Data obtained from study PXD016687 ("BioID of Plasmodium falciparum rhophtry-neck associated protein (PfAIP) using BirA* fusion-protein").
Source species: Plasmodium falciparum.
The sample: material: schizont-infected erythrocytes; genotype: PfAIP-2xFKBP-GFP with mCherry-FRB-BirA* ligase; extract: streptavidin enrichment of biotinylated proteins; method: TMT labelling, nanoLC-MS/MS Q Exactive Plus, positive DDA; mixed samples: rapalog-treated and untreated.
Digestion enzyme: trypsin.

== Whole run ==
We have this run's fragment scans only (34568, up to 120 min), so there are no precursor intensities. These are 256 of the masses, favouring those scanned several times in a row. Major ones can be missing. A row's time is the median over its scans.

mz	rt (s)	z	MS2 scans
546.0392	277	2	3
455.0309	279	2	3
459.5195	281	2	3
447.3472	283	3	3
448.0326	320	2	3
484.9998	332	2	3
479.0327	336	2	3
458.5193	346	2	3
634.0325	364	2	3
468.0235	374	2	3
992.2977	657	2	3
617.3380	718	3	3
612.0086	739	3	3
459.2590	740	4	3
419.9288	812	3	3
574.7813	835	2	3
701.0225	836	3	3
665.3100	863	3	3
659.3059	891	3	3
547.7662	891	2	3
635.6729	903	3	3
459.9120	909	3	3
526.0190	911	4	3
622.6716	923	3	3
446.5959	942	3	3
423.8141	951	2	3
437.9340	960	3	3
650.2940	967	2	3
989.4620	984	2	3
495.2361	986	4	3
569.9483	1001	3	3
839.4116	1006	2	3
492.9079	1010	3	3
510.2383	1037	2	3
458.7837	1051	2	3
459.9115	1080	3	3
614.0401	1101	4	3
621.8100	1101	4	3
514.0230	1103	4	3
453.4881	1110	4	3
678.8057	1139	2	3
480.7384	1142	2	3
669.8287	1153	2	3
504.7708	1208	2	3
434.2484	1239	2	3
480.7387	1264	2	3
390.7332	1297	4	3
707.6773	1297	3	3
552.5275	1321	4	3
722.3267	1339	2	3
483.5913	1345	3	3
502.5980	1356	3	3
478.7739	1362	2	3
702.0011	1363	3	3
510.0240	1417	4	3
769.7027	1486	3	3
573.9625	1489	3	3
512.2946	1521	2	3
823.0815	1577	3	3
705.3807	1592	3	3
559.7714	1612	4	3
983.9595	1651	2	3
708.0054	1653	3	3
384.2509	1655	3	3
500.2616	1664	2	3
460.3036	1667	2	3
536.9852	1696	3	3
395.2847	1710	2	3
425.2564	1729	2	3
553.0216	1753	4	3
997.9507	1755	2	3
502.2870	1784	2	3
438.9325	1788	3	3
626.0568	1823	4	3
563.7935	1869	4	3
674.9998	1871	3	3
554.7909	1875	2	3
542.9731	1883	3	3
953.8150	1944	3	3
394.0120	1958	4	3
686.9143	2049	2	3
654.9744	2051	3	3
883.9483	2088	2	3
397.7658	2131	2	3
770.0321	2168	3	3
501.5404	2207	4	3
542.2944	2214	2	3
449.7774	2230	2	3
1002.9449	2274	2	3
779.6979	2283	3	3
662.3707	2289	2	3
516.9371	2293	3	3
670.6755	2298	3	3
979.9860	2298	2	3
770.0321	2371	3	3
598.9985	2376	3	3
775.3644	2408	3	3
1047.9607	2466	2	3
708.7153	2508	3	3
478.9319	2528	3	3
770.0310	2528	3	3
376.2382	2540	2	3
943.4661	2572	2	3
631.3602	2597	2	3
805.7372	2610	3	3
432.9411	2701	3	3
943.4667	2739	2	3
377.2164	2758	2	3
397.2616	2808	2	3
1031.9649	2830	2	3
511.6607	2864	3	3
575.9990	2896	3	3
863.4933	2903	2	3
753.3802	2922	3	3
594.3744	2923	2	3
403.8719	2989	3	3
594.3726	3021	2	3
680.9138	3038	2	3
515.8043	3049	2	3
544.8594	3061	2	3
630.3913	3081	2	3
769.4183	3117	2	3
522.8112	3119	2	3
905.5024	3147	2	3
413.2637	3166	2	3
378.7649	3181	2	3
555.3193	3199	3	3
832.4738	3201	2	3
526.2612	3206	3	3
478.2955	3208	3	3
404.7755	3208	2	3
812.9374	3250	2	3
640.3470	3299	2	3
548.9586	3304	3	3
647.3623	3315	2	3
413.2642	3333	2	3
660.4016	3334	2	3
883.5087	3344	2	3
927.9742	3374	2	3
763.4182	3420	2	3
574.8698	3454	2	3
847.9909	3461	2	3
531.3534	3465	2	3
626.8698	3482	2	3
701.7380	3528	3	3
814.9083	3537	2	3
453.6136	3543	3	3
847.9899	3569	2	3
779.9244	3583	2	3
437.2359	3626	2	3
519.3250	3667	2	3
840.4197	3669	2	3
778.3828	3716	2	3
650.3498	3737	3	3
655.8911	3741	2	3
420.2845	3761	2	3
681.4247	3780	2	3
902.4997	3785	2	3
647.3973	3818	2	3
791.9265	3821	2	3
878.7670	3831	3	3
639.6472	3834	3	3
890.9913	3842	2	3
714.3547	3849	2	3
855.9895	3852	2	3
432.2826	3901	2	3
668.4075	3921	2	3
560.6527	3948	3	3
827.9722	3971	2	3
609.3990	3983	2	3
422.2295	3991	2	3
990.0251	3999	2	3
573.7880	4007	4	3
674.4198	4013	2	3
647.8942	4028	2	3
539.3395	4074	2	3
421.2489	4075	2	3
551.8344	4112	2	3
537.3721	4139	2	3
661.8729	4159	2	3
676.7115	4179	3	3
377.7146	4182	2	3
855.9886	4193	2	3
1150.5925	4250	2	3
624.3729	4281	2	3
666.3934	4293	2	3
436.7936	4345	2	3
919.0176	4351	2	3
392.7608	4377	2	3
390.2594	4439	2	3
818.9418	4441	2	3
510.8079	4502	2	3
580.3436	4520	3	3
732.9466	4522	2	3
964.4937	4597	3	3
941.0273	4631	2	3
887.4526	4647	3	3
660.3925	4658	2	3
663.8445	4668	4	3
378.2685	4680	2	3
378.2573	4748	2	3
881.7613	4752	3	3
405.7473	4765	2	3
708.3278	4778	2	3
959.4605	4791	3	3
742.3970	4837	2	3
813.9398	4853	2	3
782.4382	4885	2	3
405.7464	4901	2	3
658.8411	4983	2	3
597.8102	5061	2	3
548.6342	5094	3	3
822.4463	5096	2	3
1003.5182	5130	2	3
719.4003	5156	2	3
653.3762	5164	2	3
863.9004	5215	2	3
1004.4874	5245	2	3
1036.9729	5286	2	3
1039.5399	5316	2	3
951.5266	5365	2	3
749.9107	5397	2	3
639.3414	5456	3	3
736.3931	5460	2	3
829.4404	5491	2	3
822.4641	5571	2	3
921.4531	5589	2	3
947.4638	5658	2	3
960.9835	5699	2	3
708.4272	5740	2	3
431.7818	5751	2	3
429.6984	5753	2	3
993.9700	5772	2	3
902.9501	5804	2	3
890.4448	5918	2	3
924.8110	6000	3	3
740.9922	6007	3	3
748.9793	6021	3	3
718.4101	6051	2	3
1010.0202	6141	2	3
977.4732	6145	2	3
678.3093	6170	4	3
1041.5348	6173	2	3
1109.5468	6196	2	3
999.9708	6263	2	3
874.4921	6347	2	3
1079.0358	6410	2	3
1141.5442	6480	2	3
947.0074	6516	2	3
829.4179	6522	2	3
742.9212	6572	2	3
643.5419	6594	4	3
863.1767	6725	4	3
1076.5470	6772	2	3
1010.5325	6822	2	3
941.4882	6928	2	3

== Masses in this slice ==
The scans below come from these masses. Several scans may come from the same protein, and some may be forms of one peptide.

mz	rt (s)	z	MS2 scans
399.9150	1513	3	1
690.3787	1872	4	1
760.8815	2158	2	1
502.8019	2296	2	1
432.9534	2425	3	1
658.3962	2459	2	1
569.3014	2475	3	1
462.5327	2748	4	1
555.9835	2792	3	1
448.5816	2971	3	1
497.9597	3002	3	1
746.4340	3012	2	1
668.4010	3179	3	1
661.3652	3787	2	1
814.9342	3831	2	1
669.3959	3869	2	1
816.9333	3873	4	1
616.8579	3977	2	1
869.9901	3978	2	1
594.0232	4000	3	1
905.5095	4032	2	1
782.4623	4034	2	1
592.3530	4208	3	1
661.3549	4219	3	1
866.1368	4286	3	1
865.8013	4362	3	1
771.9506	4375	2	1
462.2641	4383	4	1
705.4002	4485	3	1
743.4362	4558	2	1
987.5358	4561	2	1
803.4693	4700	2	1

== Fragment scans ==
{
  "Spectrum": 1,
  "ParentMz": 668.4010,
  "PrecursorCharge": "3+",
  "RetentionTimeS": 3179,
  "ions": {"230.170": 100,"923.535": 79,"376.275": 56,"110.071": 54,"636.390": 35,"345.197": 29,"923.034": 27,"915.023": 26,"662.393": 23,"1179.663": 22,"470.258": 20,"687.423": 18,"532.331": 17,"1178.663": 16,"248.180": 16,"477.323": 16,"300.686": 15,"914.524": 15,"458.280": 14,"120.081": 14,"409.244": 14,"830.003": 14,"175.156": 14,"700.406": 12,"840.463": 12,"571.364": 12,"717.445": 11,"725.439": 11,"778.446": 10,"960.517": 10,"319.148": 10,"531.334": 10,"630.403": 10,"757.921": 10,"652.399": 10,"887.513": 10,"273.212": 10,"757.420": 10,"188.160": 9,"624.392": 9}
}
Candidate: (tmt)-DIIENNK(tmt)NNIK(tmt) selected as M+1 - moderate, 70%; or (tmt)-DIIEN(deam)NK(tmt)NNIK(tmt) - very low, 15%; or (tmt)-DIIENN(deam)K(tmt)NNIK(tmt) - very low, 15%
Annotated peaks (first sequence): 376.275 y1 +K(tmt), 717.445 y4 +NNI, 345.197 b1 +(tmt)-D, 458.280 b2 +I, 571.364 b3 +I, 700.406 b4 +E, 757.420 b9^2+, 662.393 parent-NH3^3+, 470.258 internal IIEN, 230.170 whole tag, 757.921 b9^2+ iso1

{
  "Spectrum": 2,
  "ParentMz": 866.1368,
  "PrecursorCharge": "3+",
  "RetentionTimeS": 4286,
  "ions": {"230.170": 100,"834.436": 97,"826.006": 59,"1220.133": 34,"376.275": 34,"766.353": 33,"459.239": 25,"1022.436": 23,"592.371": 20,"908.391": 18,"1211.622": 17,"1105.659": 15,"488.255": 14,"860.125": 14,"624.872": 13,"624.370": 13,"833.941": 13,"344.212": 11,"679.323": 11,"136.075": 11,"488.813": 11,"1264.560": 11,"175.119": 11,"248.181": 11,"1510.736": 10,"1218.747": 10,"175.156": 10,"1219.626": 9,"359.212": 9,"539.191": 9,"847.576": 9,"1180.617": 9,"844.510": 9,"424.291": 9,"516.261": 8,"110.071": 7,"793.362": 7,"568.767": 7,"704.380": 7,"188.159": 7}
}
Candidate: (tmt)-NN(deam)GYNDNIELIEENK(tmt)K(tmt) selected as M+1 - high, 90%
Annotated peaks: 376.275 y1 +K(tmt), 847.576 y3 +NK(tmt), 424.291 y3^2+, 488.813 y4^2+ +E, 1105.659 y5 +E, 1218.747 y6 +I, 344.212 b1 +(tmt)-N, 459.239 b2 +N(deam), 516.261 b3 +G, 679.323 b4 +Y, 793.362 b5 +N, 908.391 b6 +D, 1022.436 b7 +N, 1264.560 b9 +IE, 860.125 parent-NH3^3+, 136.075 Imm-Y, 230.170 whole tag

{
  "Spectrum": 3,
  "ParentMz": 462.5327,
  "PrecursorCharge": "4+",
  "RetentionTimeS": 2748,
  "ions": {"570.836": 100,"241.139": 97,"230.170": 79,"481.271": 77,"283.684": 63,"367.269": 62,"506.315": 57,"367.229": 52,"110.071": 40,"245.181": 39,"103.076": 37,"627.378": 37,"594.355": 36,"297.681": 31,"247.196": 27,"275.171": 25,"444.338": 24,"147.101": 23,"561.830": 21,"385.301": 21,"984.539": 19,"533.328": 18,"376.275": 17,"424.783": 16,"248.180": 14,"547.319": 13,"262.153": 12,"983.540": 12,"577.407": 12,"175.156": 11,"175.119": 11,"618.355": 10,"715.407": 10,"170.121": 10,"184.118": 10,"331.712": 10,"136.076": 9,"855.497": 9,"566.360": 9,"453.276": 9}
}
Candidate: (tmt)-HNLIEYDK(tmt)K(tmt) - very high, 99%
Annotated peaks: 376.275 y1 +K(tmt), 367.269 y2^2+ +K(tmt), 245.181 y2^3+, 424.783 y3^2+ +D, 506.315 y4^2+ +Y, 570.836 y5^2+ +E, 627.378 y6^2+ +I, 367.229 b1 +(tmt)-H, 184.118 b1^2+, 481.271 b2 +N, 241.139 b2^2+, 594.355 b3 +L, 297.681 b3^2+, 561.830 y5-H2O^2+, 453.276 a2, 566.360 a3, 110.071 Imm-H, 136.076 Imm-Y, 230.170 whole tag

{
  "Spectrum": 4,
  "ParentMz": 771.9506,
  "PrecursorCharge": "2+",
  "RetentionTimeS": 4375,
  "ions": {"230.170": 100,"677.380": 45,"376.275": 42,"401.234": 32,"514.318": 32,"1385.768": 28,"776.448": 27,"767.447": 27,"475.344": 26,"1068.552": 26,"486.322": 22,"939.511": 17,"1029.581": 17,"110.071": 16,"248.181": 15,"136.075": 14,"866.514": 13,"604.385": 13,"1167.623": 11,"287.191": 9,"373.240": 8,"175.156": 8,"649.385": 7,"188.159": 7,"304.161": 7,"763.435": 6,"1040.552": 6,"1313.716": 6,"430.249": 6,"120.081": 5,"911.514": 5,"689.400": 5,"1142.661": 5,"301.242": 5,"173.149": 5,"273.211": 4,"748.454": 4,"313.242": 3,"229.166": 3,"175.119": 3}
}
Candidate: (tmt)-GNIYVYEVK(tmt) - very high, 99%
Annotated peaks: 376.275 y1 +K(tmt), 475.344 y2 +V, 604.385 y3 +E, 767.447 y4 +Y, 866.514 y5 +V, 1029.581 y6 +Y, 1142.661 y7 +I, 287.191 b1 +(tmt)-G, 401.234 b2 +N, 514.318 b3 +I, 677.380 b4 +Y, 776.448 b5 +V, 939.511 b6 +Y, 1068.552 b7 +E, 1167.623 b8 +V, 373.240 a2, 486.322 a3, 649.385 a4, 748.454 a5, 911.514 a6, 1040.552 a7, 763.435 parent-NH3^2+, 136.075 Imm-Y, 230.170 whole tag

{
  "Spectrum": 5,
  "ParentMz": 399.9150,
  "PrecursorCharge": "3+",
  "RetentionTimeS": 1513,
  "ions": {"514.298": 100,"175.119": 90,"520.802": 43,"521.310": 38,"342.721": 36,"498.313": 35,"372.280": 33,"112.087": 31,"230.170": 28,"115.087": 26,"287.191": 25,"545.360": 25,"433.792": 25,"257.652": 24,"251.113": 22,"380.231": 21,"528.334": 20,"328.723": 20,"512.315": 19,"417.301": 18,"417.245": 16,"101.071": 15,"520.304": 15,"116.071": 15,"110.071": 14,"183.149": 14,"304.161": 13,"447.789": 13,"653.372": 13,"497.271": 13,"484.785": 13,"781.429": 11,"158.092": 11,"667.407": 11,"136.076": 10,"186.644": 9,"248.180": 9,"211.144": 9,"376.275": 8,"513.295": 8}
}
Candidate: (tmt)-GIQRPLER - very high, 99%
Annotated peaks: 175.119 y1 +R, 304.161 y2 +E, 417.245 y3 +L, 514.298 y4 +P, 257.652 y4^2+, 287.191 b1 +(tmt)-G, 528.334 b3 +IQ, 342.721 b4^2+ +R, 447.789 b6^2+ +PL, 512.315 b7^2+ +E, 158.092 y1-NH3, 497.271 y4-NH3, 653.372 y5-NH3, 781.429 y6-NH3, 667.407 b4-NH3, 372.280 a2, 183.149 internal PL-CO, 211.144 internal PL, 101.071 Imm-Q, 112.087 Imm-R-NH3, 230.170 whole tag

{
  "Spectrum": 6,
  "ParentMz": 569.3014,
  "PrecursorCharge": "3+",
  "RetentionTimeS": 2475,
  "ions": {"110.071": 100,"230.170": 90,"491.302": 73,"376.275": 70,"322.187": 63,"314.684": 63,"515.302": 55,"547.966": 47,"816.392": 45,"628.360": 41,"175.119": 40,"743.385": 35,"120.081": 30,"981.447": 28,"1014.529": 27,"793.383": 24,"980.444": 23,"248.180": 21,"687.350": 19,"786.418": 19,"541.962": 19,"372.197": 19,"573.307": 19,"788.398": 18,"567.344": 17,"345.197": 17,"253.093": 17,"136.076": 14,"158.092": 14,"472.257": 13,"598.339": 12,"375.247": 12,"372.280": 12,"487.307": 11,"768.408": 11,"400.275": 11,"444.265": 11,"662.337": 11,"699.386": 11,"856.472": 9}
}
Candidate: (tmt)-GIDM(ox)TSLDHDK(tmt) - very high, 99%
Annotated peaks: 376.275 y1 +K(tmt), 491.302 y2 +D, 628.360 y3 +H, 314.684 y3^2+, 743.385 y4 +D, 372.197 y4^2+, 856.472 y5 +L, 472.257 y6^2+ +S, 400.275 b2 +(tmt)-GI, 515.302 b3 +D, 662.337 b4 +M(ox), 598.339 b4-CH4SO, 699.386 b5-CH4SO, 786.418 b6-CH4SO, 1014.529 b8-CH4SO, 372.280 a2, 487.307 a3, 547.966 parent-CH4SO^3+, 253.093 internal DH, 110.071 Imm-H, 230.170 whole tag

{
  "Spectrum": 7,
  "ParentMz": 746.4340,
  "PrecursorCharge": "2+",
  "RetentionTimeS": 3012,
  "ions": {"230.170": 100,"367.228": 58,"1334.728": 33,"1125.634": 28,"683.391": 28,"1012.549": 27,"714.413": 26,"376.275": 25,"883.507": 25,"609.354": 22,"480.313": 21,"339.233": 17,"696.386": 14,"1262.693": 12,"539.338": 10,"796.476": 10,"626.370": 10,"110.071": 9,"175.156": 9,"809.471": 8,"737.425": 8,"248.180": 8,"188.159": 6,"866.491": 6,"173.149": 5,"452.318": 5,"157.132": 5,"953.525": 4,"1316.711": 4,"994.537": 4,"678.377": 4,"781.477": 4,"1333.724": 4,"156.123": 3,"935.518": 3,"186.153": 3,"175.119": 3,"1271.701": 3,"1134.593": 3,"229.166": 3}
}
Candidate: (tmt)-HIESLGSYK(tmt) - very high, 99%
Annotated peaks: 376.275 y1 +K(tmt), 539.338 y2 +Y, 626.370 y3 +S, 683.391 y4 +G, 796.476 y5 +L, 883.507 y6 +S, 1012.549 y7 +E, 1125.634 y8 +I, 367.228 b1 +(tmt)-H, 480.313 b2 +I, 609.354 b3 +E, 696.386 b4 +S, 809.471 b5 +L, 866.491 b6 +G, 953.525 b7 +S, 994.537 y7-H2O, 678.377 b4-H2O, 935.518 b7-H2O, 339.233 a1, 452.318 a2, 781.477 a5, 737.425 parent-H2O^2+, 110.071 Imm-H, 230.170 whole tag

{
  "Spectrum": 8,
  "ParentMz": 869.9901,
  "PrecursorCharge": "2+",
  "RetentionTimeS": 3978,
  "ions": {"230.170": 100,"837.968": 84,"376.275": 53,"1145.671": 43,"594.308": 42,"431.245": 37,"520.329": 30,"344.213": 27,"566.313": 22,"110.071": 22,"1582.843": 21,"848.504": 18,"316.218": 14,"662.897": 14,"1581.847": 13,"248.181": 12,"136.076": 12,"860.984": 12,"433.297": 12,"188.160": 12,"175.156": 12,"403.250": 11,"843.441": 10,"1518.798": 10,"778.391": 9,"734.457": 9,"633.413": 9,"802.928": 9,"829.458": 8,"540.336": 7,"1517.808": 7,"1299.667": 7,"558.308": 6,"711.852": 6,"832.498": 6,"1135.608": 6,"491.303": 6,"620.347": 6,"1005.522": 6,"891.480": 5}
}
Candidate: (tmt)-NSYPSINTISGK(tmt) - very high, 99%
Annotated peaks: 376.275 y1 +K(tmt), 433.297 y2 +G, 520.329 y3 +S, 633.413 y4 +I, 734.457 y5 +T, 848.504 y6 +N, 1145.671 y9 +PSI, 344.213 b1 +(tmt)-N, 431.245 b2 +S, 594.308 b3 +Y, 778.391 b5 +PS, 891.480 b6 +I, 1005.522 b7 +N, 316.218 a1, 403.250 a2, 566.313 a3, 860.984 parent-H2O^2+, 136.076 Imm-Y, 230.170 whole tag

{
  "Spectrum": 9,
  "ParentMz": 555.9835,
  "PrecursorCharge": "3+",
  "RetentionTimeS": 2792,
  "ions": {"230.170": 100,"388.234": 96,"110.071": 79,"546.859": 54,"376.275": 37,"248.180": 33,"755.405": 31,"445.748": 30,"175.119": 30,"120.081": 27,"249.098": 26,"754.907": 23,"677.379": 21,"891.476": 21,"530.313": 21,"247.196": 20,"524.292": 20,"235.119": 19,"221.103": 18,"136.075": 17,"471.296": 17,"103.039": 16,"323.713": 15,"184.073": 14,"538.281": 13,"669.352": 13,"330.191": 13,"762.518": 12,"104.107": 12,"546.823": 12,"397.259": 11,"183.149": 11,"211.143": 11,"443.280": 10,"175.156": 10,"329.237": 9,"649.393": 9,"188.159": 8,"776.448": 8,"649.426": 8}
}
Candidate: (tmt)-VNSFVN(deam)ENK(tmt)R - very high, 99%
Annotated peaks: 175.119 y1 +R, 323.713 y3^2+ +NK(tmt), 388.234 y4^2+ +E, 445.748 y5^2+ +N(deam), 669.352 y9^2+, 329.237 b1 +(tmt)-V, 443.280 b2 +N, 530.313 b3 +S, 677.379 b4 +F, 776.448 b5 +V, 891.476 b6 +N(deam), 120.081 Imm-F, 230.170 whole tag

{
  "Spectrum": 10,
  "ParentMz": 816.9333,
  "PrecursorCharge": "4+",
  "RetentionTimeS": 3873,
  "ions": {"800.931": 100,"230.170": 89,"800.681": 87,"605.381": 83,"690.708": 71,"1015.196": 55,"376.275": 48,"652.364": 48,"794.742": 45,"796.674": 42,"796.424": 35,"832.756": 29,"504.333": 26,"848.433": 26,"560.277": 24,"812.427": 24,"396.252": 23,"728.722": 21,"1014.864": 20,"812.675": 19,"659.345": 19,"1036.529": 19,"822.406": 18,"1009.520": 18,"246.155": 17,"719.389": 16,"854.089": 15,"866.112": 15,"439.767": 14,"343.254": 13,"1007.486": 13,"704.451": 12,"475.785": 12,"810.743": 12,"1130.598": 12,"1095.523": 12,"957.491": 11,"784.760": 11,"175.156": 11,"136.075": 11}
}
Candidate: (tmt)-INEFDK(tmt)YK(tmt)NDDNM(ox)DNVTQK(tmt) selected as M+1 - high, 90%
Annotated peaks: 376.275 y1 +K(tmt), 504.333 y2 +Q, 605.381 y3 +T, 704.451 y4 +V, 343.254 b1 +(tmt)-I, 848.433 b5, 652.364 b10^3+, 690.708 b11^3+ +D, 728.722 b12^3+ +N, 854.089 b15^3+ +M(ox)DN, 1130.598 y8-CH4SO, 800.681 parent-CH4SO^4+, 812.427 parent-NH3^4+, 136.075 Imm-Y, 230.170 whole tag, 800.931 parent-CH4SO^4+ iso1, 812.675 parent-NH3^4+ iso1

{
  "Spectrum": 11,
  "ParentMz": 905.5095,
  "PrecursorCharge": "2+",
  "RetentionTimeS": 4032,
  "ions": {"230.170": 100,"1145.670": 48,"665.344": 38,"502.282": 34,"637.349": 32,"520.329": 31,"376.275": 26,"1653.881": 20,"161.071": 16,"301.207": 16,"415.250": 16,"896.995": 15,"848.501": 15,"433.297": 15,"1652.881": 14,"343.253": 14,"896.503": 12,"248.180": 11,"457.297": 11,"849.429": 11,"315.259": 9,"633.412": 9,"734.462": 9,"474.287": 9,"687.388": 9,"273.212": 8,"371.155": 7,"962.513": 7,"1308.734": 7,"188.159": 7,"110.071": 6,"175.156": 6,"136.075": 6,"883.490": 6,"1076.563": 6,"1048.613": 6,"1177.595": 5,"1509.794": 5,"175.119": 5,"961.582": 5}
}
Against scan 8, the neutral mass is about 71.04 Da heavier. Recurring here: that scan's y1, y2, y3, y4, y5, y6 and y9. Shifted by that mass: that scan's b1 to 415.250 (b2 here), b2 to 502.282 (b3 here), b3 to 665.344 (b4 here), b5 to 849.429 (b6 here), b6 to 962.513 (b7 here).
Candidate: (tmt)-ANSYPSINTISGK(tmt) - very high, 99%
Annotated peaks: 376.275 y1 +K(tmt), 433.297 y2 +G, 520.329 y3 +S, 633.412 y4 +I, 734.462 y5 +T, 848.501 y6 +N, 961.582 y7 +I, 1048.613 y8 +S, 1145.670 y9 +P, 1308.734 y10 +Y, 301.207 b1 +(tmt)-A, 415.250 b2 +N, 502.282 b3 +S, 665.344 b4 +Y, 849.429 b6 +PS, 962.513 b7 +I, 1076.563 b8 +N, 1177.595 b9 +T, 273.212 a1, 474.287 a3, 637.349 a4, 896.503 parent-H2O^2+, 896.995 parent-NH3^2+, 136.075 Imm-Y, 230.170 whole tag

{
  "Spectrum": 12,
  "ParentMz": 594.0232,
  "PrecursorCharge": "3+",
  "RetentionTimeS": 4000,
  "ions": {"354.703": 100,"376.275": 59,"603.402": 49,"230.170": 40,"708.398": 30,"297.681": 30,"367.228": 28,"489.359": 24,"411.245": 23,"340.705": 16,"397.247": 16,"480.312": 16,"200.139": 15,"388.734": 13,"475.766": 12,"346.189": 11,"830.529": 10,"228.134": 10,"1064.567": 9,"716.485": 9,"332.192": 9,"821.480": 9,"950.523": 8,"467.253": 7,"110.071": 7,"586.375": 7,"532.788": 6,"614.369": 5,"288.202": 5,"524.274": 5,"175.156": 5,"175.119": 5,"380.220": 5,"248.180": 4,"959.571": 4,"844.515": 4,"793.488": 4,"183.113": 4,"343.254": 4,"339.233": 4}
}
Candidate: (tmt)-HINNLENINIK(tmt) - very high, 99%
Annotated peaks: 376.275 y1 +K(tmt), 489.359 y2 +I, 603.402 y3 +N, 716.485 y4 +I, 830.529 y5 +N, 959.571 y6 +E, 367.228 b1 +(tmt)-H, 480.312 b2 +I, 297.681 b3^2+ +N, 708.398 b4 +N, 354.703 b4^2+, 821.480 b5 +L, 411.245 b5^2+, 950.523 b6 +E, 475.766 b6^2+, 1064.567 b7 +N, 532.788 b7^2+, 586.375 y3-NH3, 346.189 b4-NH3^2+, 467.253 b6-NH3^2+, 524.274 b7-NH3^2+, 339.233 a1, 793.488 a5, 200.139 internal IN-CO, 228.134 internal IN, 110.071 Imm-H, 230.170 whole tag

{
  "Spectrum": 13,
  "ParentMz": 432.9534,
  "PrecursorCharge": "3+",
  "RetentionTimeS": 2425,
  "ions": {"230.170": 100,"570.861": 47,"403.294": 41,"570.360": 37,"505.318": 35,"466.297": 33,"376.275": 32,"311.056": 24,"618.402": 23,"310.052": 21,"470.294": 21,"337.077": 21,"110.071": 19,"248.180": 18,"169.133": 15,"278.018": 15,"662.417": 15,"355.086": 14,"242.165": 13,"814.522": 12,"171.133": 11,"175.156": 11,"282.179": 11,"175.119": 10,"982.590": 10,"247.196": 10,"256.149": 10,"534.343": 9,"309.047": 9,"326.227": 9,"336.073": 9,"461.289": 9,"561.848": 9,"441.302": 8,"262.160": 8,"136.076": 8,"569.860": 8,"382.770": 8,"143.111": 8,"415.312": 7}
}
Candidate: (tmt)-PRPVLEK(tmt) - very high, 98%
Annotated peaks: 376.275 y1 +K(tmt), 505.318 y2 +E, 618.402 y3 +L, 814.522 y5 +PV, 242.165 b2^2+ +(tmt)-PR, 461.289 b6^2+, 466.297 b2-NH3, 282.179 b3-NH3^2+, 662.417 b4-NH3, 230.170 whole tag

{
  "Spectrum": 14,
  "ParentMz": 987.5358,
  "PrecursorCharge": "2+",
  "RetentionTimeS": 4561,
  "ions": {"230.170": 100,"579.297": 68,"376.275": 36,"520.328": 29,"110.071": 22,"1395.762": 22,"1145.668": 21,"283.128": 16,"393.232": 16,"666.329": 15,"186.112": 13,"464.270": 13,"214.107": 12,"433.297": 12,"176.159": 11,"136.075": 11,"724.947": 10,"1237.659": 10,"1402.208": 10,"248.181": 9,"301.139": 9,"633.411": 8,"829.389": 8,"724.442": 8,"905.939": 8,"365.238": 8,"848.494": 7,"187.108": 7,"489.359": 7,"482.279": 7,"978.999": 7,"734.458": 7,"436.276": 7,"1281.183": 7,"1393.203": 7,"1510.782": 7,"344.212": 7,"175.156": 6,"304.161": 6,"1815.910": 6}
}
Compared with scan 11, this peptide measures about 164.05 Da heavier. Shared peaks include that scan's y1, y2, y3, y4, y5, y6 and y9. Moved by the same mass: scan 11's b2 to 579.297 (b3 here), b3 to 666.329 (b4 here), b4 to 829.389 (b5 here).
Candidate: (tmt)-YAN(deam)SYPSINTISGK(tmt) - very high, 99%
Annotated peaks: 376.275 y1 +K(tmt), 433.297 y2 +G, 520.328 y3 +S, 633.411 y4 +I, 734.458 y5 +T, 848.494 y6 +N, 1145.668 y9 +PSI, 1395.762 y11 +SY, 1510.782 y12 +N(deam), 393.232 b1 +(tmt)-Y, 464.270 b2 +A, 579.297 b3 +N(deam), 666.329 b4 +S, 829.389 b5 +Y, 365.238 a1, 436.276 a2, 136.075 Imm-Y, 230.170 whole tag

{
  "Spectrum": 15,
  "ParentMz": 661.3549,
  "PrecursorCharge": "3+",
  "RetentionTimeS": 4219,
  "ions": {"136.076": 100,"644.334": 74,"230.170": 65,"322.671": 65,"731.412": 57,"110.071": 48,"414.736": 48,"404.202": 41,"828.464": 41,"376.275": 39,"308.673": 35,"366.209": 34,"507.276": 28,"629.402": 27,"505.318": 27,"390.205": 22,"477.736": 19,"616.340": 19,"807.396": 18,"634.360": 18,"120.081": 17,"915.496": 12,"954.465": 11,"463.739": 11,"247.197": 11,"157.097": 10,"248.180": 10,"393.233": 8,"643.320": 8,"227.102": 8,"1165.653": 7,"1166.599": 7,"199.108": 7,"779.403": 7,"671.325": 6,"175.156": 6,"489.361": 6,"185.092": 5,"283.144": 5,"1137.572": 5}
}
Candidate: (tmt)-YNHYFLSPPEEK(tmt) - very high, 99%
Annotated peaks: 376.275 y1 +K(tmt), 505.318 y2 +E, 634.360 y3 +E, 731.412 y4 +P, 366.209 y4^2+, 828.464 y5 +P, 414.736 y5^2+, 915.496 y6 +S, 393.233 b1 +(tmt)-Y, 507.276 b2 +N, 644.334 b3 +H, 322.671 b3^2+, 807.396 b4 +Y, 404.202 b4^2+, 954.465 b5 +F, 477.736 b5^2+, 616.340 a3, 779.403 a4, 157.097 internal SP-CO, 185.092 internal SP, 199.108 internal PE-CO, 227.102 internal PE, 110.071 Imm-H, 120.081 Imm-F, 136.076 Imm-Y, 230.170 whole tag

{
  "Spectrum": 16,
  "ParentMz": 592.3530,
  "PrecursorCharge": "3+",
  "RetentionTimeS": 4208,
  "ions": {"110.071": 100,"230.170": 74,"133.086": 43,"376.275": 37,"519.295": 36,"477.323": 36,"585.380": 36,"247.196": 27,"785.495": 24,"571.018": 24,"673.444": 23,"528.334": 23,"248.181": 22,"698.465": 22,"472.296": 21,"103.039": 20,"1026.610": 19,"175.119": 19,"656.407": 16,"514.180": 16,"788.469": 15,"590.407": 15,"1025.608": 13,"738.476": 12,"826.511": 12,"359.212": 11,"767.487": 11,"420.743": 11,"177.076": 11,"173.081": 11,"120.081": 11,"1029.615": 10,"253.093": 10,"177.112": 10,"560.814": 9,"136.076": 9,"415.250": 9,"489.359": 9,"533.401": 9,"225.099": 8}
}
Candidate: (tmt)-ELLLSHDM(ox)ITK(tmt) selected as M+1 - high, 90%
Annotated peaks: 376.275 y1 +K(tmt), 477.323 y2 +T, 590.407 y3 +I, 359.212 b1 +(tmt)-E, 472.296 b2 +L, 585.380 b3 +L, 698.465 b4 +L, 785.495 b5 +S, 519.295 b7^2+ +HD, 673.444 y4-CH4SO, 788.469 y5-CH4SO, 767.487 b5-H2O, 225.099 internal SH, 253.093 internal HD, 110.071 Imm-H, 230.170 whole tag

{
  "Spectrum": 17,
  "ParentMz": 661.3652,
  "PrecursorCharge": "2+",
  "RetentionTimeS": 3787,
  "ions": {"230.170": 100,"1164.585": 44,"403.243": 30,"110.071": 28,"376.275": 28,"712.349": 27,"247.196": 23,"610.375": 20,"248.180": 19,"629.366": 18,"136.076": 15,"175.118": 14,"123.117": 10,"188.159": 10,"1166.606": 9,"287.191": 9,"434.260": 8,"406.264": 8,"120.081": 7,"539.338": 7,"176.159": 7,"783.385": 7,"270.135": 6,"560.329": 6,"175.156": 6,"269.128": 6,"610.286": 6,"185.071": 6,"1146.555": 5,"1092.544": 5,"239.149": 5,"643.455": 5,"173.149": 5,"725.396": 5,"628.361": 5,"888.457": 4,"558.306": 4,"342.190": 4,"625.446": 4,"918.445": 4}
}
Candidate: (tmt)-GFYDAYK(tmt) - very high, 99%
Annotated peaks: 376.275 y1 +K(tmt), 539.338 y2 +Y, 610.375 y3 +A, 725.396 y4 +D, 888.457 y5 +Y, 287.191 b1 +(tmt)-G, 434.260 b2 +F, 712.349 b4 +YD, 783.385 b5 +A, 406.264 a2, 120.081 Imm-F, 136.076 Imm-Y, 230.170 whole tag

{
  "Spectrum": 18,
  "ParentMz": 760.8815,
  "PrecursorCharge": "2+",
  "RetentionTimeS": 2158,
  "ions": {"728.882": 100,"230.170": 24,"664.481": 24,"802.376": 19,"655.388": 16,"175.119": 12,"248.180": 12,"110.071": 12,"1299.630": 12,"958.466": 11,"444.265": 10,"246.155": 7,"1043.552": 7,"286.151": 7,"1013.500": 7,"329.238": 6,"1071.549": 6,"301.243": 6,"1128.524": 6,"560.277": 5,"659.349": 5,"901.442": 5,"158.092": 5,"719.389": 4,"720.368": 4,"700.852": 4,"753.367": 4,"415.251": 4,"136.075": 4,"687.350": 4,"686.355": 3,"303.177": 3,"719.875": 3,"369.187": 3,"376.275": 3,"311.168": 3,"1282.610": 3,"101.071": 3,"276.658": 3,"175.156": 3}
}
Candidate: (tmt)-VDNEDVGIM(ox)QR - very high, 99%
Annotated peaks: 175.119 y1 +R, 303.177 y2 +Q, 719.389 y6, 329.238 b1 +(tmt)-V, 444.265 b2 +D, 687.350 b4 +NE, 802.376 b5 +D, 901.442 b6 +V, 958.466 b7 +G, 1071.549 b8 +I, 158.092 y1-NH3, 286.151 y2-NH3, 655.388 y6-CH4SO, 1013.500 y9-CH4SO, 1128.524 y10-CH4SO, 301.243 a1, 1043.552 a8, 728.882 parent-CH4SO^2+, 101.071 Imm-Q, 230.170 whole tag

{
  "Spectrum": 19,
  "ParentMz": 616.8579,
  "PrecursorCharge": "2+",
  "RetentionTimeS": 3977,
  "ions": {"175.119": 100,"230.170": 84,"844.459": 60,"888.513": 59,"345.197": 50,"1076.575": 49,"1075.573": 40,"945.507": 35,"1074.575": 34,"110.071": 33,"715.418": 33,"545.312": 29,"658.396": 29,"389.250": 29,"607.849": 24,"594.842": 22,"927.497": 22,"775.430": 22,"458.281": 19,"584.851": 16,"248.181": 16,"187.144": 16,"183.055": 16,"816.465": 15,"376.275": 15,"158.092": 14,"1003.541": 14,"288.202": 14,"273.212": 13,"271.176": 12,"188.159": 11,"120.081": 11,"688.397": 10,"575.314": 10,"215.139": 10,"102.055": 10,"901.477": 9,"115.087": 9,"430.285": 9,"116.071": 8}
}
Candidate: (tmt)-DLSLGETIR - very high, 99%
Annotated peaks: 175.119 y1 +R, 288.202 y2 +I, 389.250 y3 +T, 575.314 y5 +GE, 688.397 y6 +L, 775.430 y7 +S, 888.513 y8 +L, 345.197 b1 +(tmt)-D, 458.281 b2 +L, 545.312 b3 +S, 658.396 b4 +L, 715.418 b5 +G, 844.459 b6 +E, 945.507 b7 +T, 158.092 y1-NH3, 271.176 y2-NH3, 927.497 b7-H2O, 430.285 a2, 816.465 a6, 607.849 parent-H2O^2+, 187.144 internal TI-CO, 215.139 internal TI, 102.055 Imm-E, 230.170 whole tag

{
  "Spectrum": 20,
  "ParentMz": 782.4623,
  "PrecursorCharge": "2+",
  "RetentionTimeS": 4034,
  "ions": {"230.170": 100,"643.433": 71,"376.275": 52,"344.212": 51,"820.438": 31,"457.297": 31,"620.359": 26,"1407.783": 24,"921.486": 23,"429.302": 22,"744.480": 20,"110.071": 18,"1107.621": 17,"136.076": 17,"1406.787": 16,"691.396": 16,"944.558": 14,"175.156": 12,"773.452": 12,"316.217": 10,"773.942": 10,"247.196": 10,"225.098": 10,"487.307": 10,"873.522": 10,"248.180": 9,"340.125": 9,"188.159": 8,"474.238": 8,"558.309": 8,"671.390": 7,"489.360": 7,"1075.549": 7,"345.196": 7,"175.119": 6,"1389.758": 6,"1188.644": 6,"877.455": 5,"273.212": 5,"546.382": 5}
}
Candidate: (tmt)-NIYAETPGLK(tmt) - very high, 99%
Annotated peaks: 376.275 y1 +K(tmt), 489.360 y2 +L, 546.382 y3 +G, 643.433 y4 +P, 744.480 y5 +T, 873.522 y6 +E, 944.558 y7 +A, 1107.621 y8 +Y, 344.212 b1 +(tmt)-N, 457.297 b2 +I, 620.359 b3 +Y, 691.396 b4 +A, 820.438 b5 +E, 921.486 b6 +T, 1188.644 b9 +PGL, 316.217 a1, 429.302 a2, 773.452 parent-H2O^2+, 773.942 parent-NH3^2+, 136.076 Imm-Y, 230.170 whole tag

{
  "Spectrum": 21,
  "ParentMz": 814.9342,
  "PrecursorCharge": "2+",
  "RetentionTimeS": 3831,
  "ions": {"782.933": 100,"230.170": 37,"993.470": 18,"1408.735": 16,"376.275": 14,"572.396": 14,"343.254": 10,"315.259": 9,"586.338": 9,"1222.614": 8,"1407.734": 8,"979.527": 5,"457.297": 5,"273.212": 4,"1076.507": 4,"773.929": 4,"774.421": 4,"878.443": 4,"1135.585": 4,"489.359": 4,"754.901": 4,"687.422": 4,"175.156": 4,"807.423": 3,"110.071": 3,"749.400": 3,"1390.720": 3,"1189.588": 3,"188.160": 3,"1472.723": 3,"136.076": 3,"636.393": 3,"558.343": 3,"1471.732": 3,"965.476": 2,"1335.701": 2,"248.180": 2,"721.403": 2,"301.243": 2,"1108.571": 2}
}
Candidate: (tmt)-INEYEDM(ox)IK(tmt) - very high, 99%
Annotated peaks: 376.275 y1 +K(tmt), 489.359 y2 +I, 636.393 y3 +M(ox), 343.254 b1 +(tmt)-I, 457.297 b2 +N, 586.338 b3 +E, 749.400 b4 +Y, 878.443 b5 +E, 993.470 b6 +D, 572.396 y3-CH4SO, 687.422 y4-CH4SO, 979.527 y6-CH4SO, 1108.571 y7-CH4SO, 1222.614 y8-CH4SO, 1076.507 b7-CH4SO, 1189.588 b8-CH4SO, 315.259 a1, 558.343 a3, 721.403 a4, 965.476 a6, 782.933 parent-CH4SO^2+, 136.076 Imm-Y, 230.170 whole tag

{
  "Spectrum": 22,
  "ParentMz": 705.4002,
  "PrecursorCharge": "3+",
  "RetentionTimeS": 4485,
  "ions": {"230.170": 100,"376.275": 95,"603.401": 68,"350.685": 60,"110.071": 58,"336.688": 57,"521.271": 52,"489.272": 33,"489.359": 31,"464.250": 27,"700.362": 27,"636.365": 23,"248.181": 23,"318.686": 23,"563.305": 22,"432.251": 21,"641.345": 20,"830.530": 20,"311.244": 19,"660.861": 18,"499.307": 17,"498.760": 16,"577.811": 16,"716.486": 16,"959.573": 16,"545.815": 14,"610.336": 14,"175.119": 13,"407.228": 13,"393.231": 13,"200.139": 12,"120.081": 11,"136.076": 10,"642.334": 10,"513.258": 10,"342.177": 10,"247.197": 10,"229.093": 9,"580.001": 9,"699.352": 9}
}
Candidate: (tmt)-SM(ox)VHINNLENINIK(tmt) selected as M+1 - very high, 99%
Annotated peaks: 376.275 y1 +K(tmt), 489.359 y2 +I, 603.401 y3 +N, 716.486 y4 +I, 830.530 y5 +N, 959.573 y6 +E, 563.305 b3 +(tmt)-SM(ox)V, 700.362 b4 +H, 350.685 b4^2+, 407.228 b5^2+ +I, 464.250 b6^2+ +N, 521.271 b7^2+ +N, 577.811 b8^2+ +L, 642.334 b9^2+ +E, 699.352 b10^2+ +N, 499.307 b3-CH4SO, 636.365 b4-CH4SO, 229.093 internal NN, 342.177 internal INN, 110.071 Imm-H, 230.170 whole tag

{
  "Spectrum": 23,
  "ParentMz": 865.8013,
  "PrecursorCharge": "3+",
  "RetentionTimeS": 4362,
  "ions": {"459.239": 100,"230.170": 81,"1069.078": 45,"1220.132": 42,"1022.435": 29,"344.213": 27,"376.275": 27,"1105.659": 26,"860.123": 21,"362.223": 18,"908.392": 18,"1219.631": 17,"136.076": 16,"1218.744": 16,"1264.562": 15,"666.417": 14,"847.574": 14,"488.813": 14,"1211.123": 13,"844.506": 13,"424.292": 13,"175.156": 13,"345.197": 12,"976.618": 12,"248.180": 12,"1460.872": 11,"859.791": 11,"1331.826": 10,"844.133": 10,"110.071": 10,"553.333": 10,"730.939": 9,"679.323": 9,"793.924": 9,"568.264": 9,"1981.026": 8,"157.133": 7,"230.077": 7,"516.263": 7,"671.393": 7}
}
Candidate: (tmt)-NN(deam)GYNDNIELIEENK(tmt)K(tmt) - high, 90%; or (tmt)-N(deam)NGYNDNIELIEENK(tmt)K(tmt) - very low, 10%
Annotated peaks (first sequence): 376.275 y1 +K(tmt), 847.574 y3 +NK(tmt), 424.292 y3^2+, 976.618 y4 +E, 488.813 y4^2+, 1105.659 y5 +E, 553.333 y5^2+, 1218.744 y6 +I, 1331.826 y7 +L, 666.417 y7^2+, 1460.872 y8 +E, 730.939 y8^2+, 844.506 y10^2+ +NI, 1069.078 y14^2+, 344.213 b1 +(tmt)-N, 459.239 b2 +N(deam), 516.263 b3 +G, 679.323 b4 +Y, 908.392 b6 +ND, 1022.435 b7 +N, 1264.562 b9 +IE, 859.791 parent-H2O^3+, 860.123 parent-NH3^3+, 230.077 internal ND, 136.076 Imm-Y, 230.170 whole tag

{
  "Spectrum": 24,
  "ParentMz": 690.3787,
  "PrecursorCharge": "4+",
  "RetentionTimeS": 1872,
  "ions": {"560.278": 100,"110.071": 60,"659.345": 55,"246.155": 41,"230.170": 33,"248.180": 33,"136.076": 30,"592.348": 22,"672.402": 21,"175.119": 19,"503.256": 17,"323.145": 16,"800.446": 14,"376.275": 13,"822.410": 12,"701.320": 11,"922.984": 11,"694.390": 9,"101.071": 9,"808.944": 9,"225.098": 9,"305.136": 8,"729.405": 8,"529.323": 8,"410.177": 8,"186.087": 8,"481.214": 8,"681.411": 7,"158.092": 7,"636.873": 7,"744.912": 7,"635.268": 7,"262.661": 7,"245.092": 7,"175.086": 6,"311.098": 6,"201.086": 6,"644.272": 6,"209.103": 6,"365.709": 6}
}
Candidate: (tmt)-IK(tmt)NNETNN(deam)TQNNIAHSEK(tmt) selected as M+1 - low, 50%; or (tmt)-IK(tmt)NNETN(deam)NTQNNIAHSEK(tmt) selected as M+1 - very low, 15%; or (tmt)-IK(tmt)NNETNNTQNNIAHSEK(tmt) selected as M+2 - very low, 5%
Annotated peaks (first sequence): 376.275 y1 +K(tmt), 592.348 y3 +SE, 729.405 y4 +H, 800.446 y5 +A, 529.323 b5^2+, 636.873 b7^2+ +TN, 694.390 b8^2+ +N(deam), 744.912 b9^2+ +T, 808.944 b10^2+ +Q, 922.984 b12^2+ +NN, 101.071 Imm-Q, 110.071 Imm-H, 230.170 whole tag

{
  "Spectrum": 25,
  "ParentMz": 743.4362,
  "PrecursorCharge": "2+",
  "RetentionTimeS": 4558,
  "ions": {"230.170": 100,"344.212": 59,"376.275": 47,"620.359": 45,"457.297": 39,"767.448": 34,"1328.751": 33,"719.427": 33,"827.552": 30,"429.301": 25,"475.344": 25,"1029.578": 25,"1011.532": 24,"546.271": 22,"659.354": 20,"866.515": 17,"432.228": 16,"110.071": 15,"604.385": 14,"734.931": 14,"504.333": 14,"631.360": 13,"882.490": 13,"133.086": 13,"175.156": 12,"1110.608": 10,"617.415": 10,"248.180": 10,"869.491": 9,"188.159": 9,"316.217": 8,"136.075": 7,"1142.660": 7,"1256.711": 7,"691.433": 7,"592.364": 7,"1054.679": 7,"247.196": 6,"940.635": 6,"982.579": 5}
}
Relative to scan 4, the neutral mass is about 57.03 Da lighter. Recurring here: scan 4's y1, y2, y3, y4, y5, y6 and y7. Moved by the same mass: scan 4's b2 to 344.212 (b1 here), b3 to 457.297 (b2 here), b4 to 620.359 (b3 here), b5 to 719.427 (b4 here), b6 to 882.490 (b5 here).
Candidate: (tmt)-NIYVYEVK(tmt) - very high, 99%
Annotated peaks: 376.275 y1 +K(tmt), 475.344 y2 +V, 604.385 y3 +E, 767.448 y4 +Y, 866.515 y5 +V, 1029.578 y6 +Y, 1142.660 y7 +I, 344.212 b1 +(tmt)-N, 457.297 b2 +I, 620.359 b3 +Y, 719.427 b4 +V, 882.490 b5 +Y, 1011.532 b6 +E, 1110.608 b7 +V, 316.217 a1, 429.301 a2, 592.364 a3, 691.433 a4, 734.931 parent-NH3^2+, 136.075 Imm-Y, 230.170 whole tag

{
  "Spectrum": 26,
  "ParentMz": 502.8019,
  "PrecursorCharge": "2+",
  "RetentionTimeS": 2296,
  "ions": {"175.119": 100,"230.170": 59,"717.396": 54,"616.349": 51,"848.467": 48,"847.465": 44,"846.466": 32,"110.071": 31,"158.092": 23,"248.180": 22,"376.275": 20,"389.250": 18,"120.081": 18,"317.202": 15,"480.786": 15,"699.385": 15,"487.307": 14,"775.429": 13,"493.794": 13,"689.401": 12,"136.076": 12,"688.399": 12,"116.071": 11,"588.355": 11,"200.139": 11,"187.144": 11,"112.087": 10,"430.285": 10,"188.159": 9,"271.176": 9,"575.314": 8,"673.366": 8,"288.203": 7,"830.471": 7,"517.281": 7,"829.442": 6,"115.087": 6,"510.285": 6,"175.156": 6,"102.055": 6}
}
Relative to scan 19, this peptide measures about 228.11 Da lighter. Shared peaks include that scan's y1, y2, y3, y5 and y6. Moved by the same mass: that scan's b3 to 317.202 (b1 here), b4 to 430.285 (b2 here), b5 to 487.307 (b3 here), b6 to 616.349 (b4 here), b7 to 717.396 (b5 here).
Candidate: (tmt)-SLGETIR - very high, 99%
Annotated peaks: 175.119 y1 +R, 288.203 y2 +I, 389.250 y3 +T, 575.314 y5 +GE, 688.399 y6 +L, 317.202 b1 +(tmt)-S, 430.285 b2 +L, 487.307 b3 +G, 616.349 b4 +E, 717.396 b5 +T, 158.092 y1-NH3, 271.176 y2-NH3, 699.385 b5-H2O, 588.355 a4, 689.401 a5, 493.794 parent-H2O^2+, 102.055 Imm-E, 112.087 Imm-R-NH3, 230.170 whole tag

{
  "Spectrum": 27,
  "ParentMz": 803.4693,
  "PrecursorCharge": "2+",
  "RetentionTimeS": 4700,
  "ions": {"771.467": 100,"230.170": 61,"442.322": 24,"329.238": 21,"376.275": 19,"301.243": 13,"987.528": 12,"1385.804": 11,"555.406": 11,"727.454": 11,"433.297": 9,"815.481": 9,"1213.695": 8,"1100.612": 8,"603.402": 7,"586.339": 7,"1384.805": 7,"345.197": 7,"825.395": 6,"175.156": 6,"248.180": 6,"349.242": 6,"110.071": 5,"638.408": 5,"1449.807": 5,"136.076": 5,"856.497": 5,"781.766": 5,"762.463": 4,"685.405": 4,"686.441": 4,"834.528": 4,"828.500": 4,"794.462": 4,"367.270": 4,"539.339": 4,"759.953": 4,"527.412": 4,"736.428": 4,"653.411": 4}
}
Candidate: (tmt)-VLIGDEM(ox)GLGK(tmt) - very high, 99%
Annotated peaks: 376.275 y1 +K(tmt), 433.297 y2 +G, 603.402 y4 +GL, 329.238 b1 +(tmt)-V, 442.322 b2 +L, 555.406 b3 +I, 727.454 b5 +GD, 856.497 b6 +E, 686.441 y5-CH4SO, 815.481 y6-CH4SO, 987.528 y8-CH4SO, 1100.612 y9-CH4SO, 1213.695 y10-CH4SO, 301.243 a1, 527.412 a3, 828.500 a6, 771.467 parent-CH4SO^2+, 794.462 parent-H2O^2+, 230.170 whole tag

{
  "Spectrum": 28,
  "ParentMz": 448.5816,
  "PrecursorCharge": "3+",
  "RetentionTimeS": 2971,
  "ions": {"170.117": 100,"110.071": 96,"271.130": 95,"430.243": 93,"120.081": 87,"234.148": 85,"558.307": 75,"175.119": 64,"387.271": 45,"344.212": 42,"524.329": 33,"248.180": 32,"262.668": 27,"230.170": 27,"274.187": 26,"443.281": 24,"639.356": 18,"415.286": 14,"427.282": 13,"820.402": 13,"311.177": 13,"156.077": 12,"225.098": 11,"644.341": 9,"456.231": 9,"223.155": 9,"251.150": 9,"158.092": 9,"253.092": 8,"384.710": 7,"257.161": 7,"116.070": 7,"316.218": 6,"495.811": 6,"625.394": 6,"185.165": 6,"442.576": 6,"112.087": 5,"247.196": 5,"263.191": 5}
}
Candidate: (tmt)-NVDFN(deam)HIVR - very high, 99%
Annotated peaks: 175.119 y1 +R, 274.187 y2 +V, 387.271 y3 +I, 524.329 y4 +H, 262.668 y4^2+, 639.356 y5 +N(deam), 344.212 b1 +(tmt)-N, 443.281 b2 +V, 558.307 b3 +D, 820.402 b5 +FN(deam), 158.092 y1-NH3, 257.161 y2-NH3, 316.218 a1, 415.286 a2, 442.576 parent-H2O^3+, 223.155 internal HI-CO, 225.098 internal N(deam)H-CO, 251.150 internal HI, 253.092 internal N(deam)H, 110.071 Imm-H, 112.087 Imm-R-NH3, 120.081 Imm-F, 230.170 whole tag

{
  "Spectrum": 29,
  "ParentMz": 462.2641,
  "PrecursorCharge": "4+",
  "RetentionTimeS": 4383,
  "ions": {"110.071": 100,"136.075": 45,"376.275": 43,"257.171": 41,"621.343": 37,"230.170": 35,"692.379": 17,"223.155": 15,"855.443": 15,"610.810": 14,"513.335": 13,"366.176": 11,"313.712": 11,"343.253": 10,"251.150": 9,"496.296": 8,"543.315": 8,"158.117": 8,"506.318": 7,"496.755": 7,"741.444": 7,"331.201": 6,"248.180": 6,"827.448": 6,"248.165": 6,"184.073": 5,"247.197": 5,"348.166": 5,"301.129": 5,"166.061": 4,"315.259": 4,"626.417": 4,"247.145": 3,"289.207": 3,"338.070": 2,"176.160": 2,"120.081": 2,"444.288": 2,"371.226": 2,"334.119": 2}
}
Candidate: (tmt)-IYDAYHIDIHK(tmt) - very high, 99%
Annotated peaks: 376.275 y1 +K(tmt), 513.335 y2 +H, 257.171 y2^2+, 626.417 y3 +I, 313.712 y3^2+, 741.444 y4 +D, 371.226 y4^2+, 496.296 y6^2+ +HI, 331.201 y6^3+, 343.253 b1 +(tmt)-I, 506.318 b2 +Y, 621.343 b3 +D, 692.379 b4 +A, 855.443 b5 +Y, 496.755 b6^2+ +H, 610.810 b8^2+ +ID, 315.259 a1, 827.448 a5, 223.155 internal HI-CO, 251.150 internal HI, 301.129 internal YH, 366.176 internal HID, 110.071 Imm-H, 136.075 Imm-Y, 230.170 whole tag

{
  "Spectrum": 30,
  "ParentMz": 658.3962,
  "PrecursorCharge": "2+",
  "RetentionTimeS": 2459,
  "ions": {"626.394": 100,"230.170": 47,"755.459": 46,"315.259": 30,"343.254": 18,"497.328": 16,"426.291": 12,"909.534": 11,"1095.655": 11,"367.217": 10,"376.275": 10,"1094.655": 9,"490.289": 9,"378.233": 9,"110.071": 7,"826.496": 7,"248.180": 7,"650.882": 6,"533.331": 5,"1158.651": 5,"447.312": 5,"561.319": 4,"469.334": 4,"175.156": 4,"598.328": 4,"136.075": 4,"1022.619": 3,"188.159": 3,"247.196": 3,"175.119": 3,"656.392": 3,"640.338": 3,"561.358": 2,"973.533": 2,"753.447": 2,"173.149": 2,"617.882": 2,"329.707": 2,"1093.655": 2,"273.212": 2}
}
Candidate: (tmt)-IM(ox)APPNAK(tmt) - very high, 99%
Annotated peaks: 376.275 y1 +K(tmt), 447.312 y2 +A, 561.358 y3 +N, 329.707 y4^2+ +P, 755.459 y5 +P, 378.233 y5^2+, 826.496 y6 +A, 973.533 y7 +M(ox), 343.254 b1 +(tmt)-I, 490.289 b2 +M(ox), 909.534 y7-CH4SO, 426.291 b2-CH4SO, 497.328 b3-CH4SO, 315.259 a1, 533.331 a3, 626.394 parent-CH4SO^2+, 230.170 whole tag

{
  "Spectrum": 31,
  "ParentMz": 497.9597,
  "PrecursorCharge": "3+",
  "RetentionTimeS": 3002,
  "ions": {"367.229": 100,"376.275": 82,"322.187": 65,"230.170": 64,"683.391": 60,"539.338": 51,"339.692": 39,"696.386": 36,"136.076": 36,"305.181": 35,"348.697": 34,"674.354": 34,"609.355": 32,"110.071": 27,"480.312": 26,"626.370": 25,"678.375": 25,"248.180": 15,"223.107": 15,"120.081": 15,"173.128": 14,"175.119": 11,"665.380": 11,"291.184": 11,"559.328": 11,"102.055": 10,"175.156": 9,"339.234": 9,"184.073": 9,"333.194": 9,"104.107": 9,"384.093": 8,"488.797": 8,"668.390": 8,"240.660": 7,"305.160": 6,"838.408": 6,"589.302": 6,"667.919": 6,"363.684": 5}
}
The same neutral mass as scan 7, at another charge and at about the same time. The peaks in common include that scan's b1, b2, b3, b4, y1, y2, y3 and y4.
Candidate: (tmt)-HIESLGSYK(tmt) - very high, 99%
Annotated peaks: 376.275 y1 +K(tmt), 539.338 y2 +Y, 626.370 y3 +S, 683.391 y4 +G, 367.229 b1 +(tmt)-H, 480.312 b2 +I, 240.660 b2^2+, 609.355 b3 +E, 305.181 b3^2+, 696.386 b4 +S, 348.697 b4^2+, 665.380 y4-H2O, 333.194 y4-H2O^2+, 678.375 b4-H2O, 339.692 b4-H2O^2+, 339.234 a1, 668.390 a4, 102.055 Imm-E, 110.071 Imm-H, 136.076 Imm-Y, 230.170 whole tag

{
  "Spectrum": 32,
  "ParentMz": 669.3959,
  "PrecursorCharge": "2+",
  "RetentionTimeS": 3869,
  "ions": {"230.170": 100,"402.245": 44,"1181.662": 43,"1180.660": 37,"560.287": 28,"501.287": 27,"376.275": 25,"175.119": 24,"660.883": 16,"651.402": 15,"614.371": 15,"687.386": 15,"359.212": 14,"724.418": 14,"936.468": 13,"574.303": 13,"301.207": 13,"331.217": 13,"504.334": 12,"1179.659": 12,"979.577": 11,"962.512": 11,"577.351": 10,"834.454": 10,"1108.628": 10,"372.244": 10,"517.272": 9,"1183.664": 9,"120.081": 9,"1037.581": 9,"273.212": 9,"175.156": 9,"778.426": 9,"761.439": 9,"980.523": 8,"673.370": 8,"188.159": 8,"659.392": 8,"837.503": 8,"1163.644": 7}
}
Candidate: (tmt)-ETNLFQK(tmt) - moderate, 70%
Annotated peaks: 376.275 y1 +K(tmt), 504.334 y2 +Q, 651.402 y3 +F, 979.577 y6 +TNL, 359.212 b1 +(tmt)-E, 574.303 b3 +TN, 687.386 b4 +L, 834.454 b5 +F, 962.512 b6 +Q, 331.217 a1, 659.392 a4, 660.883 parent-NH3^2+, 120.081 Imm-F, 230.170 whole tag

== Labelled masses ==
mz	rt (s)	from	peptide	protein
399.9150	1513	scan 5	(tmt)-GIQRPLER	vapA
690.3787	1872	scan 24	(tmt)-IK(tmt)NNETNN(deam)TQNNIAHSEK(tmt) selected as M+1 (uncertain)	AAA family ATPase, putative (Q8ILW7), if the peptide is right
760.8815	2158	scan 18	(tmt)-VDNEDVGIM(ox)QR	vapA
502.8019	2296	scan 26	(tmt)-SLGETIR	RACK
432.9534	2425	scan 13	(tmt)-PRPVLEK(tmt)	vapA
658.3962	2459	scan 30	(tmt)-IM(ox)APPNAK(tmt)	vapA
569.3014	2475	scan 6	(tmt)-GIDM(ox)TSLDHDK(tmt)	vapA
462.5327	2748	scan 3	(tmt)-HNLIEYDK(tmt)K(tmt)	AAA family ATPase, putative (Q8ILW7)
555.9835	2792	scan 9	(tmt)-VNSFVN(deam)ENK(tmt)R	Uncharacterized protein (Q8IIF6)
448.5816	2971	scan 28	(tmt)-NVDFN(deam)HIVR	Uncharacterized protein (Q8IKJ2)
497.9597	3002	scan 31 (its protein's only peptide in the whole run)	(tmt)-HIESLGSYK(tmt)	Uncharacterized protein (Q8IK07) (rests on one peptide)
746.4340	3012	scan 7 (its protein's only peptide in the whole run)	(tmt)-HIESLGSYK(tmt)	Uncharacterized protein (Q8IK07) (rests on one peptide)
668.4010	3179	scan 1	(tmt)-DIIENNK(tmt)NNIK(tmt) selected as M+1 (uncertain)	Uncharacterized protein (Q8IKJ2)
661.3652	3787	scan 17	(tmt)-GFYDAYK(tmt)	Translocon component PTEX150 (Q8ILA1)
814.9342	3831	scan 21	(tmt)-INEYEDM(ox)IK(tmt)	Uncharacterized protein (Q8IIF6)
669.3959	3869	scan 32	(tmt)-ETNLFQK(tmt) (uncertain)	Deoxyribodipyrimidine photo-lyase (Q8I0W8), if the peptide is right
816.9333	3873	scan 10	(tmt)-INEFDK(tmt)YK(tmt)NDDNM(ox)DNVTQK(tmt) selected as M+1	Uncharacterized protein (Q8IIF6)
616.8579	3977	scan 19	(tmt)-DLSLGETIR	RACK
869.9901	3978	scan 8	(tmt)-NSYPSINTISGK(tmt)	Deoxyribodipyrimidine photo-lyase (Q8I0W8)
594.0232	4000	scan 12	(tmt)-HINNLENINIK(tmt)	Uncharacterized protein (Q8IIF6)
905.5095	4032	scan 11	(tmt)-ANSYPSINTISGK(tmt)	Deoxyribodipyrimidine photo-lyase (Q8I0W8)
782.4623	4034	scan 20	(tmt)-NIYAETPGLK(tmt)	Uncharacterized protein (Q8IIF6)
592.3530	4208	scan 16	(tmt)-ELLLSHDM(ox)ITK(tmt) selected as M+1	Deoxyribodipyrimidine photo-lyase (Q8I0W8)
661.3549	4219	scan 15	(tmt)-YNHYFLSPPEEK(tmt)	Uncharacterized protein (Q8IKJ2)
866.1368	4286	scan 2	(tmt)-NN(deam)GYNDNIELIEENK(tmt)K(tmt) selected as M+1	Uncharacterized protein (Q8IIF6)
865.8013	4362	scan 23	(tmt)-NN(deam)GYNDNIELIEENK(tmt)K(tmt) (site uncertain)	Uncharacterized protein (Q8IIF6)
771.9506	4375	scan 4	(tmt)-GNIYVYEVK(tmt)	RACK
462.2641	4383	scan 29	(tmt)-IYDAYHIDIHK(tmt)	AAA family ATPase, putative (Q8ILW7)
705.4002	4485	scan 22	(tmt)-SM(ox)VHINNLENINIK(tmt) selected as M+1	Uncharacterized protein (Q8IIF6)
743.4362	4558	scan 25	(tmt)-NIYVYEVK(tmt)	RACK
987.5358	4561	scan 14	(tmt)-YAN(deam)SYPSINTISGK(tmt)	Deoxyribodipyrimidine photo-lyase (Q8I0W8)
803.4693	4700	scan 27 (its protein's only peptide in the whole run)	(tmt)-VLIGDEM(ox)GLGK(tmt)	DNA helicase, putative (Q8IDD0) (rests on one peptide)

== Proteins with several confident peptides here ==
- Scans 1, 15 and 28: 3 peptides of Uncharacterized protein (PF3D7_1464500, Q8IKJ2). These scans cover residues 323-333, 1129-1140 and 2970-2978 of its 3251 residues.
- Scans 2, 9, 10, 12, 20, 21, 22 and 23: 7 peptides of Uncharacterized protein (PF3D7_1121100, Q8IIF6). These scans cover residues 86-95, 394-407, 606-615, 624-642, 1216-1224 and 1474-1489 of its 1544 residues.
- Scans 3 and 29: 2 peptides of AAA family ATPase, putative (PF3D7_1412700, Q8ILW7). These scans cover residues 449-459 and 1022-1030 of its 1219 residues. Scan 24 may belong here too.
- Scans 4, 19, 25 and 26: 4 peptides of Activated protein kinase C receptor (RACK, Q7YST8). These scans cover residues 100-108 and 311-319 of its 323 residues.
- Scans 5, 6, 13, 18 and 30: 5 peptides of V-type proton ATPase catalytic subunit A (vapA, Q76NM6). These scans cover residues 94-101, 114-124, 160-167, 208-214 and 292-302 of its 611 residues.
- Scans 8, 11, 14 and 16: 4 peptides of Deoxyribodipyrimidine photo-lyase (PF3D7_0513600, Q8I0W8). These scans cover residues 575-585 and 887-900 of its 1113 residues. Scan 32 may belong here too.